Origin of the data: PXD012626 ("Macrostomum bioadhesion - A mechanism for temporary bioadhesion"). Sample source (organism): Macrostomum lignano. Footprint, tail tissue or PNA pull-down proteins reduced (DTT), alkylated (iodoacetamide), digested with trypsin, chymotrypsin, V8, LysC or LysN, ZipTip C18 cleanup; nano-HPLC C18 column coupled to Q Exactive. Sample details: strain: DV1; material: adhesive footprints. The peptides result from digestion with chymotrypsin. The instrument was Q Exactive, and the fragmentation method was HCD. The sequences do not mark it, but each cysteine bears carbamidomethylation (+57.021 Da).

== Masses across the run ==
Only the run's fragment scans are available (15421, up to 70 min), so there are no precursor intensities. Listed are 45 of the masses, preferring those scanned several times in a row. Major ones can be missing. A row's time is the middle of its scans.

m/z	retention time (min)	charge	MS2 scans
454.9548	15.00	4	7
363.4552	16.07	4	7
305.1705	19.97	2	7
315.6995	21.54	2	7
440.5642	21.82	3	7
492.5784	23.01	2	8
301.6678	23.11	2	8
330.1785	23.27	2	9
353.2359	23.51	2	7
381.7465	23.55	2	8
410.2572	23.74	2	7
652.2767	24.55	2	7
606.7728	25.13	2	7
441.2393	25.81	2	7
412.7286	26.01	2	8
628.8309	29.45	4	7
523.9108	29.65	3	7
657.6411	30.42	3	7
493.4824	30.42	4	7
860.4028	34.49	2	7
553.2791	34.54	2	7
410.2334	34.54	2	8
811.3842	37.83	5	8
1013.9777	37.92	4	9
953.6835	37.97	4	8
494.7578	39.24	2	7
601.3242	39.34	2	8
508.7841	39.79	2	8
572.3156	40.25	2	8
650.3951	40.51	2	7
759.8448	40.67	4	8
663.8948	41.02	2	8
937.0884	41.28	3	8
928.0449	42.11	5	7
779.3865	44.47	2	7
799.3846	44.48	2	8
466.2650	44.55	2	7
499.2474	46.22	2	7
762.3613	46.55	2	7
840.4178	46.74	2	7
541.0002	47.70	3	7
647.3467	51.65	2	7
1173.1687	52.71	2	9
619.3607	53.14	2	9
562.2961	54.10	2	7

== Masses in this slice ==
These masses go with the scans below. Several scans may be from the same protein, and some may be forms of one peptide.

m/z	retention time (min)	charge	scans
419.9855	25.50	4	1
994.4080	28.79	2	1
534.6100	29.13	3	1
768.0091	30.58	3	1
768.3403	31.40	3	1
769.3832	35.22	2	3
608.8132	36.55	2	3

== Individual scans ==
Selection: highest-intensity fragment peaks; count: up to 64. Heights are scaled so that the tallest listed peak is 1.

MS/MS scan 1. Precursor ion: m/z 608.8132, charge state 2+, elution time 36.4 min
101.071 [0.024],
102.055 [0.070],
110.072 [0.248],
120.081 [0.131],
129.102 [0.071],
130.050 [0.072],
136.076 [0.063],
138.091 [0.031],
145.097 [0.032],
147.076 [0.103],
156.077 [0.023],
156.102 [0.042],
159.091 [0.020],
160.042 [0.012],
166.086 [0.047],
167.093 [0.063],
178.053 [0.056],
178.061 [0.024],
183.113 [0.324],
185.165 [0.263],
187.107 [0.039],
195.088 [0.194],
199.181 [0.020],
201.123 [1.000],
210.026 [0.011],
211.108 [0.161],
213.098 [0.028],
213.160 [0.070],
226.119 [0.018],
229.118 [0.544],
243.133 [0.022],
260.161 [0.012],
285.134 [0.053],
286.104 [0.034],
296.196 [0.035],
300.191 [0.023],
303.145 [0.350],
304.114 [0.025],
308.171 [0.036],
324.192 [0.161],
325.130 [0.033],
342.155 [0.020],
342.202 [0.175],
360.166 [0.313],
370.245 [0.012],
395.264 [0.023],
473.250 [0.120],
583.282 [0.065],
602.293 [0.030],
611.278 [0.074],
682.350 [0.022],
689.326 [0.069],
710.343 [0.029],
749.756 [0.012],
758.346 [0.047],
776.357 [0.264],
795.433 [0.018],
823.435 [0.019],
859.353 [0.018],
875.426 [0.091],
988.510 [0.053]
Putative IDs:
  EVLVSSEIGHF (prob. 99%)
Source protein: Uncharacterized protein (BOX15_Mlig012514g1, A0A267FQT9)
Ion assignments: 102.055 -> a1, 110.072 -> Imm-H, 120.081 -> Imm-F, 166.086 -> y1, 167.093 -> int GH-CO, 185.165 -> int VL-CO, 187.107 -> int VS, 195.088 -> int GH, 201.123 -> a2, 211.108 -> b2-H2O, 213.160 -> int VL, 229.118 -> b2, 243.133 -> int EI, 285.134 -> y2-H2O, 286.104 -> int SSE-H2O, 300.191 -> int LVS, 303.145 -> y2, 304.114 -> int SSE, 308.171 -> int IGH, 324.192 -> b3-H2O, 342.155 -> y3-H2O, 342.202 -> b3, 360.166 -> y3, 473.250 -> y4, 602.293 -> y5, 689.326 -> y6, 758.346 -> y7-H2O, 776.357 -> y7, 875.426 -> y8, 988.510 -> y9

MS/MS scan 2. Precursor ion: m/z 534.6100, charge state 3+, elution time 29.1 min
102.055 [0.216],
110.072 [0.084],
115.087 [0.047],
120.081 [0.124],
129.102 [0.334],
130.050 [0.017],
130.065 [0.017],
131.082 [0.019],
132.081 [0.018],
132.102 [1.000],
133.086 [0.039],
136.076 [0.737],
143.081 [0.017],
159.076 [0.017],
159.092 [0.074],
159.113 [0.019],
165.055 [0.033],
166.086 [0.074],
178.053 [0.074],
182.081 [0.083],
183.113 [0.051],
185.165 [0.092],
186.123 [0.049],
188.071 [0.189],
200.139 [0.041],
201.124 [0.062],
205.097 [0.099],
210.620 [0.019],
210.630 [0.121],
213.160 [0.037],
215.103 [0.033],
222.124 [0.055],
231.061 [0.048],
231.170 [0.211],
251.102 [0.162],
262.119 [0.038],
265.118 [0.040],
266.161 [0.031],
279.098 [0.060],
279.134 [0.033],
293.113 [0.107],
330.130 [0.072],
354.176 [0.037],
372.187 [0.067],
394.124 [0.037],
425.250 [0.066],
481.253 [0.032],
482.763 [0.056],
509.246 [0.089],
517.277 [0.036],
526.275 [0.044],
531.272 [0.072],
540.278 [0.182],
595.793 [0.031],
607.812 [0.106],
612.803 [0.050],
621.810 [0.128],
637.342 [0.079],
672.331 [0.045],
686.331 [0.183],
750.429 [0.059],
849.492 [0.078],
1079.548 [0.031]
Putative IDs:
  GGKEHKIVDDYEVL (prob. 99%)
Source protein: Uncharacterized protein (BOX15_Mlig012514g1, A0A267FQT9)
Ion assignments: 102.055 -> Imm-E, 110.072 -> Imm-H, 132.102 -> y1, 136.076 -> Imm-Y, 186.123 -> int GK, 213.160 -> y2-H2O, 215.103 -> int VD, 231.061 -> int DD, 231.170 -> y2, 251.102 -> int DY-CO, 265.118 -> int YE-CO, 266.161 -> int HK, 279.098 -> int DY, 293.113 -> int YE, 330.130 -> int VDD, 354.176 -> b4-H2O, 372.187 -> b4, 394.124 -> int DDY, 425.250 -> b8 2+, 481.253 -> a5, 482.763 -> b9 2+, 509.246 -> b5, 531.272 -> b10-H2O 2+, 540.278 -> b10 2+, 612.803 -> b11-H2O 2+, 621.810 -> b11 2+, 637.342 -> b6, 686.331 -> b12 2+, 750.429 -> b7, 849.492 -> b8, 1079.548 -> b10

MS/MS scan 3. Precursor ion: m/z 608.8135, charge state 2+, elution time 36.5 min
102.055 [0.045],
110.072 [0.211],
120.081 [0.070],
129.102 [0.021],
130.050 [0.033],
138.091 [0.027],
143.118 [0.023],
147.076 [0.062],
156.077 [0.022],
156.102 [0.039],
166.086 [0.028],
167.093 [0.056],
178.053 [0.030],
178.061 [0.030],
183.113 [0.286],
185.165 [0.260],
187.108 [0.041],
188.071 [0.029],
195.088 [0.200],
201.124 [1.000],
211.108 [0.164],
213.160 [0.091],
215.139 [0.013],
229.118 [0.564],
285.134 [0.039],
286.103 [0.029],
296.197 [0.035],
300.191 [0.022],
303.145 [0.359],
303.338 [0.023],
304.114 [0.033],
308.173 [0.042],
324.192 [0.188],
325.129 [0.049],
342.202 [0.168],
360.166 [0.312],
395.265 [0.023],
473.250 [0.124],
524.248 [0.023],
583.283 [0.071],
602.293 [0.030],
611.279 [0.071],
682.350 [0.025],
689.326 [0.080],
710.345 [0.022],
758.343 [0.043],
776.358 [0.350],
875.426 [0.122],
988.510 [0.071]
Same precursor as scan 1 and at about the same time. Recurring here: that scan's y2, y3, y4, y5, y6, y7, y8 and y9.
Putative IDs:
  EVLVSSEIGHF (prob. 99%)
Source protein: Uncharacterized protein (BOX15_Mlig012514g1, A0A267FQT9)
Ion assignments: 102.055 -> a1, 110.072 -> Imm-H, 120.081 -> Imm-F, 166.086 -> y1, 167.093 -> int GH-CO, 185.165 -> int VL-CO, 187.108 -> int VS, 195.088 -> int GH, 201.124 -> a2, 211.108 -> b2-H2O, 213.160 -> int VL, 229.118 -> b2, 285.134 -> y2-H2O, 286.103 -> int SSE-H2O, 300.191 -> int LVS, 303.145 -> y2, 304.114 -> int SSE, 308.173 -> int IGH, 324.192 -> b3-H2O, 342.202 -> b3, 360.166 -> y3, 473.250 -> y4, 602.293 -> y5, 689.326 -> y6, 758.343 -> y7-H2O, 776.358 -> y7, 875.426 -> y8, 988.510 -> y9

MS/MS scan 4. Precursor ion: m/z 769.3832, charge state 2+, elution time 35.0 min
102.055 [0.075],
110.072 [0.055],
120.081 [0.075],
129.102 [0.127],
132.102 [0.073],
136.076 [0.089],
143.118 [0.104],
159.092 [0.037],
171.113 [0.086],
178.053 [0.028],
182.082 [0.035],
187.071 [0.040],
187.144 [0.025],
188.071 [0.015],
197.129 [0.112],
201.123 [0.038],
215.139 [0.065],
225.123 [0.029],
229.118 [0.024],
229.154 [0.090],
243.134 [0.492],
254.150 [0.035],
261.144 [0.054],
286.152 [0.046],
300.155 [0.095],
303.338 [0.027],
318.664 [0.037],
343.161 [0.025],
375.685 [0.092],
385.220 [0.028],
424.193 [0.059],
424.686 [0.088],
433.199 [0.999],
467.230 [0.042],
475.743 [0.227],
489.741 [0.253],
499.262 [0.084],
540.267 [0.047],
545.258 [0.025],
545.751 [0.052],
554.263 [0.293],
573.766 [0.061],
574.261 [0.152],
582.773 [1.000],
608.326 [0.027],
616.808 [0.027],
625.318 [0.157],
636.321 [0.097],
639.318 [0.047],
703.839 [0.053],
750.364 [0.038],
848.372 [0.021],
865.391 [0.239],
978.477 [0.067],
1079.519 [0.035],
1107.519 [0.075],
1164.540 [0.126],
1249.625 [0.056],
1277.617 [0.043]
Putative IDs:
  [+42.0106]-SRVNHNDIEGIEL (prob. 99%)
Source protein: Uncharacterized protein (BOX15_Mlig012514g1, A0A267FQT9)
Ion assignments: 102.055 -> a1, 110.072 -> Imm-H, 132.102 -> y1, 143.118 -> int GI-CO, 171.113 -> int GI, 187.071 -> int EG, 201.123 -> int DI-CO, 229.118 -> int DI, 243.134 -> y2-H2O, 261.144 -> y2, 286.152 -> b2, 300.155 -> int IEG, 343.161 -> int NDI, 375.685 -> b6 2+, 385.220 -> b3, 424.193 -> b7-H2O 2+, 424.686 -> b7-NH3 2+, 433.199 -> b7 2+, 489.741 -> b8 2+, 499.262 -> b4, 545.258 -> b9-H2O 2+, 545.751 -> b9-NH3 2+, 554.263 -> b9 2+, 573.766 -> b10-H2O 2+, 574.261 -> b10-NH3 2+, 582.773 -> b10 2+, 608.326 -> a5, 636.321 -> b5, 639.318 -> b11 2+, 703.839 -> b12 2+, 750.364 -> b6, 848.372 -> b7-NH3, 865.391 -> b7, 978.477 -> b8, 1079.519 -> a9, 1107.519 -> b9, 1164.540 -> b10, 1249.625 -> a11, 1277.617 -> b11

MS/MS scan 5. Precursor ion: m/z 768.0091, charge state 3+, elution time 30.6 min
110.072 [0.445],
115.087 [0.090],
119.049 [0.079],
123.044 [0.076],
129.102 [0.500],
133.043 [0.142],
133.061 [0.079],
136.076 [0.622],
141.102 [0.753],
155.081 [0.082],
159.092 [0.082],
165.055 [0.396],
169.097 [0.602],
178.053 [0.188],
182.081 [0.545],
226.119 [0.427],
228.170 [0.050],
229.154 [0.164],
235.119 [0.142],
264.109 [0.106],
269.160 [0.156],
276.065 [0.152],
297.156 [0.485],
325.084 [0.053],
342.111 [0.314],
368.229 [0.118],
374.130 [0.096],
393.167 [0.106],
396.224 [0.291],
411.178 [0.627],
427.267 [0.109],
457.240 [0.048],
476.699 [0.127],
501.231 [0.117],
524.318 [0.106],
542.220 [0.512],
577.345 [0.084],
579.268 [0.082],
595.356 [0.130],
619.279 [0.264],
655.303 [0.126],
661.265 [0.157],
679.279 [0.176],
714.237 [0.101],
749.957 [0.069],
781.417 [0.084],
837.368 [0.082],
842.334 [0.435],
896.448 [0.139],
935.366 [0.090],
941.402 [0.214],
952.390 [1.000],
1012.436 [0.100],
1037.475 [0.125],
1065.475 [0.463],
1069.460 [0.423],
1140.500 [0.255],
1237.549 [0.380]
Putative IDs:
  SWHPASNGDIPAGAVKAGEDCY (prob. 99%)
Source protein: Uncharacterized protein (BOX15_Mlig012514g1, A0A267FQT9)
Ion assignments: 110.072 -> Imm-H, 133.043 -> Imm-C(cam), 136.076 -> Imm-Y, 141.102 -> int PA-CO, 159.092 -> Imm-W, 169.097 -> int PA, 182.081 -> y1, 226.119 -> int PAG, 228.170 -> int VK, 235.119 -> int HP, 276.065 -> int DC, 297.156 -> int PAGA, 342.111 -> y2, 374.130 -> int SNGD, 393.167 -> b3-H2O, 396.224 -> int PAGAV, 411.178 -> b3, 476.699 -> b9 2+, 524.318 -> int PAGAVK, 542.220 -> int PASNGD, 579.268 -> b5, 619.279 -> y12 2+, 714.237 -> y6, 837.368 -> b8, 842.334 -> y7, 935.366 -> b9-NH3, 941.402 -> y8, 952.390 -> b9, 1012.436 -> y9, 1037.475 -> a10, 1065.475 -> b10, 1069.460 -> y10, 1140.500 -> y11, 1237.549 -> y12

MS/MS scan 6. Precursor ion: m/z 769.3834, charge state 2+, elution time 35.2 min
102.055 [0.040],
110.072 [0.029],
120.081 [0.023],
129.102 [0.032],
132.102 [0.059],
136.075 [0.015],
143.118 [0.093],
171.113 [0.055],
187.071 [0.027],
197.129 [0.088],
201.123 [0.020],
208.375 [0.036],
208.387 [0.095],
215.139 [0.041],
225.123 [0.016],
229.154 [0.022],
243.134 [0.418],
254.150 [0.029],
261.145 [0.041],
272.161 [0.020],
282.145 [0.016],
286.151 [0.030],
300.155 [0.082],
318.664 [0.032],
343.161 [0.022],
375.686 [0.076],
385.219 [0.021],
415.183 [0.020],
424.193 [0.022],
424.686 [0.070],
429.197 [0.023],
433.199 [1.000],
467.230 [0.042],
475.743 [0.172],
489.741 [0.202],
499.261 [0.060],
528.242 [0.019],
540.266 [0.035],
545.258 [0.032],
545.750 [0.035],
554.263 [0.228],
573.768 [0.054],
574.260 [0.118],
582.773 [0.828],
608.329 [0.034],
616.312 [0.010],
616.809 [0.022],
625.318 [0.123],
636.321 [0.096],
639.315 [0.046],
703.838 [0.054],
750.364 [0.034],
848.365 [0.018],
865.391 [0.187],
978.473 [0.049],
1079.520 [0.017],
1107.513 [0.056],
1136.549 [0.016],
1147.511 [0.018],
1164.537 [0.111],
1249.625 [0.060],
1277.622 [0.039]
Same precursor as scan 4 and at about the same time. Recurring here: that scan's b9 2+, b10, b10 2+, b11, b11 2+, b12 2+, y1 and y2.
Putative IDs:
  [+42.0106]-SRVNHNDIEGIEL (prob. 99%)
Source protein: Uncharacterized protein (BOX15_Mlig012514g1, A0A267FQT9)
Ion assignments: 102.055 -> a1, 110.072 -> Imm-H, 132.102 -> y1, 143.118 -> int GI-CO, 171.113 -> int GI, 187.071 -> int EG, 243.134 -> y2-H2O, 261.145 -> y2, 282.145 -> int IEG-H2O, 286.151 -> b2, 300.155 -> int IEG, 343.161 -> int NDI, 375.686 -> b6 2+, 385.219 -> b3, 415.183 -> int DIEG, 424.193 -> b7-H2O 2+, 424.686 -> b7-NH3 2+, 429.197 -> int EGIE, 433.199 -> b7 2+, 489.741 -> b8 2+, 499.261 -> b4, 545.258 -> b9-H2O 2+, 545.750 -> b9-NH3 2+, 554.263 -> b9 2+, 573.768 -> b10-H2O 2+, 574.260 -> b10-NH3 2+, 582.773 -> b10 2+, 608.329 -> a5, 636.321 -> b5, 639.315 -> b11 2+, 703.838 -> b12 2+, 750.364 -> b6, 848.365 -> b7-NH3, 865.391 -> b7, 978.473 -> b8, 1079.520 -> a9, 1107.513 -> b9, 1136.549 -> a10, 1147.511 -> b10-NH3, 1164.537 -> b10, 1249.625 -> a11, 1277.622 -> b11

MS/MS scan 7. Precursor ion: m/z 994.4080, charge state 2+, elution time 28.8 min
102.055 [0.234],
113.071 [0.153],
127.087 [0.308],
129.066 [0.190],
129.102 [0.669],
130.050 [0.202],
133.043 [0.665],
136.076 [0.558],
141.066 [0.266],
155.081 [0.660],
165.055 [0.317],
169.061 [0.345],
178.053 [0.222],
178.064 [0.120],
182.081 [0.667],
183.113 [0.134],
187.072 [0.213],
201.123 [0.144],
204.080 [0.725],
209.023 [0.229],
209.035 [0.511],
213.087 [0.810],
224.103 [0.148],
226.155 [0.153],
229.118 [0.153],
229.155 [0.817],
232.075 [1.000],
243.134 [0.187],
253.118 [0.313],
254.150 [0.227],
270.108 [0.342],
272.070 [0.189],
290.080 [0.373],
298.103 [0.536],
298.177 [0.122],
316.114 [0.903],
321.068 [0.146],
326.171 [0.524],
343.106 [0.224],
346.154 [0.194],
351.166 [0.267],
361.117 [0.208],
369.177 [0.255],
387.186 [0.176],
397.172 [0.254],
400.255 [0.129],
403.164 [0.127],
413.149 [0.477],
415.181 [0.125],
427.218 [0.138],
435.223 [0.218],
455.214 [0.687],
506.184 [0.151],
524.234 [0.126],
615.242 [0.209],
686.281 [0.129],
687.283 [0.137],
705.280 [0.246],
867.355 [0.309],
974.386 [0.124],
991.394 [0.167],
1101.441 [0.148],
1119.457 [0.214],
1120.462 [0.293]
Putative IDs:
  EGEVCCGKAQPDLECAY picked at isotope +2 (prob. 99%)
Source protein: Uncharacterized protein (BOX15_Mlig012514g1, A0A267FQT9)
Ion assignments: 102.055 -> a1, 133.043 -> Imm-C(cam), 136.076 -> Imm-Y, 169.061 -> b2-H2O, 182.081 -> y1, 187.072 -> b2, 253.118 -> y2, 298.103 -> b3-H2O, 316.114 -> b3, 326.171 -> int PDL, 343.106 -> int ECA-H2O, 346.154 -> int CGK, 361.117 -> int ECA, 387.186 -> a4, 397.172 -> b4-H2O, 403.164 -> int LEC, 413.149 -> y3, 415.181 -> b4, 455.214 -> int PDLE, 506.184 -> int CCGK, 615.242 -> int PDLEC, 686.281 -> int PDLECA, 687.283 -> int PDLECA isotope, 867.355 -> y7, 991.394 -> b9, 1101.441 -> b10-H2O, 1119.457 -> b10, 1120.462 -> b10 isotope

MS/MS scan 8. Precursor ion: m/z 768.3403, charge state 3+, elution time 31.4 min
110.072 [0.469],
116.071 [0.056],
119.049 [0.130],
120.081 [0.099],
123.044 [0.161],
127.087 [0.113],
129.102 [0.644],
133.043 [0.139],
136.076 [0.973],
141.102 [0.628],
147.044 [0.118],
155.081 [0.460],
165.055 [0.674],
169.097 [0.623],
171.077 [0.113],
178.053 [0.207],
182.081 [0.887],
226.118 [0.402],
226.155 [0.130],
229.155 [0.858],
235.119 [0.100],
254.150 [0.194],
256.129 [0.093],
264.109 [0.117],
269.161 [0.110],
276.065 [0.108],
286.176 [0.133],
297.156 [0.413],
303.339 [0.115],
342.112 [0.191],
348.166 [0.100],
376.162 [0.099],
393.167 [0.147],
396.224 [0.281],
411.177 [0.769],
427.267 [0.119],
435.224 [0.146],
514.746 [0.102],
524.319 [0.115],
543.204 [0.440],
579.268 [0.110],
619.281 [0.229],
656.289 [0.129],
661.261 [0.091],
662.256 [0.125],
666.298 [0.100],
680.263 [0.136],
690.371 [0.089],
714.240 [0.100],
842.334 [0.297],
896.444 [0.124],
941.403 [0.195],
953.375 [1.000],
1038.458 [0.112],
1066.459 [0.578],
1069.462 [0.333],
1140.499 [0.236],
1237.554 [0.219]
Relative to scan 5, this peptide measures about 0.99 Da heavier. The peaks in common include scan 5's y2, y6, y7, y8, y10, y11, y12 and y12 2+. Shifted by that mass: that scan's b9 to 953.375, b10 to 1066.459.
Putative IDs:
  SWHPASN[+0.9840]GDIPAGAVKAGEDCY (prob. 90%)
Source protein: Uncharacterized protein (BOX15_Mlig012514g1, A0A267FQT9)
Ion assignments: 110.072 -> Imm-H, 133.043 -> Imm-C(cam), 136.076 -> Imm-Y, 141.102 -> int PA-CO, 169.097 -> int PA, 182.081 -> y1, 226.118 -> int PAG, 235.119 -> int HP, 256.129 -> int PAS, 276.065 -> int DC, 297.156 -> int PAGA, 342.112 -> y2, 393.167 -> b3-H2O, 396.224 -> int PAGAV, 411.177 -> b3, 524.319 -> int PAGAVK, 543.204 -> int PASN[+0.9840]GD, 579.268 -> b5, 619.281 -> y12 2+, 666.298 -> b6, 714.240 -> y6, 842.334 -> y7, 941.403 -> y8, 953.375 -> b9, 1038.458 -> a10, 1066.459 -> b10, 1069.462 -> y10, 1140.499 -> y11, 1237.554 -> y12

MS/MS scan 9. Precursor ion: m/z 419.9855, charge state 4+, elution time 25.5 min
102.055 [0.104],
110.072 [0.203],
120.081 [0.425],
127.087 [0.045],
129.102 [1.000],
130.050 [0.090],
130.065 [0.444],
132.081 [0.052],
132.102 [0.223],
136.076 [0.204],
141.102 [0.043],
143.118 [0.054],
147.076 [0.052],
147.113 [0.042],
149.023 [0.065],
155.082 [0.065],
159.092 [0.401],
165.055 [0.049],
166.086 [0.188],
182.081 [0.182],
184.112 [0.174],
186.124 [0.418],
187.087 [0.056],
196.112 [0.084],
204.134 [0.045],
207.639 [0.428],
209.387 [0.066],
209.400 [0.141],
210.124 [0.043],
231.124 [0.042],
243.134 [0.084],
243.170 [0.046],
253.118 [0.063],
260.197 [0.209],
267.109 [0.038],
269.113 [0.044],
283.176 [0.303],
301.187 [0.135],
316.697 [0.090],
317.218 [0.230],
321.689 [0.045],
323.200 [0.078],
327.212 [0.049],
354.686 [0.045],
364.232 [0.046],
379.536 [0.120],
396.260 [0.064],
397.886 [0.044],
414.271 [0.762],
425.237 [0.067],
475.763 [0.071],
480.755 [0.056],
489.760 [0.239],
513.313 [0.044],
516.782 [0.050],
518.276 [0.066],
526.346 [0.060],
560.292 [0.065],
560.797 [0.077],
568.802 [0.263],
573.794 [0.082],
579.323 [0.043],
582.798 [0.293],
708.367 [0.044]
Putative IDs:
  VARAKHEGEWVPGKL (prob. 99%)
Source protein: Uncharacterized protein (BOX15_Mlig012514g1, A0A267FQT9)
Ion assignments: 102.055 -> Imm-E, 110.072 -> Imm-H, 132.102 -> y1, 143.118 -> a2, 159.092 -> Imm-W, 207.639 -> y4 2+, 243.170 -> y2-NH3, 260.197 -> y2, 283.176 -> int PGK, 317.218 -> y3, 323.200 -> b6-H2O 2+, 327.212 -> b3, 396.260 -> y4-H2O, 414.271 -> y4, 425.237 -> b8 2+, 480.755 -> b9-H2O 2+, 489.760 -> b9 2+, 526.346 -> b5, 573.794 -> b10-H2O 2+, 582.798 -> b10 2+

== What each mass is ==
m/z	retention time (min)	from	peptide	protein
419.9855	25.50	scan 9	VARAKHEGEWVPGKL	Uncharacterized protein (A0A267FQT9)
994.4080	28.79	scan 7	EGEVCCGKAQPDLECAY picked at isotope +2	Uncharacterized protein (A0A267FQT9)
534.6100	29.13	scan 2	GGKEHKIVDDYEVL	Uncharacterized protein (A0A267FQT9)
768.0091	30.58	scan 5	SWHPASNGDIPAGAVKAGEDCY	Uncharacterized protein (A0A267FQT9)
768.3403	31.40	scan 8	SWHPASN[+0.9840]GDIPAGAVKAGEDCY	Uncharacterized protein (A0A267FQT9)
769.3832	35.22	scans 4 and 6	[+42.0106]-SRVNHNDIEGIEL	Uncharacterized protein (A0A267FQT9)
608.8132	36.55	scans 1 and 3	EVLVSSEIGHF	Uncharacterized protein (A0A267FQT9)

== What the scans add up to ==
- Scans 1, 2, 3, 4, 5, 6, 7, 8 and 9: 6 peptides of Uncharacterized protein (BOX15_Mlig012514g1, A0A267FQT9). These scans cover residues 2-14, 17-53, 75-85, 122-138 and 142-155 of its 158 residues.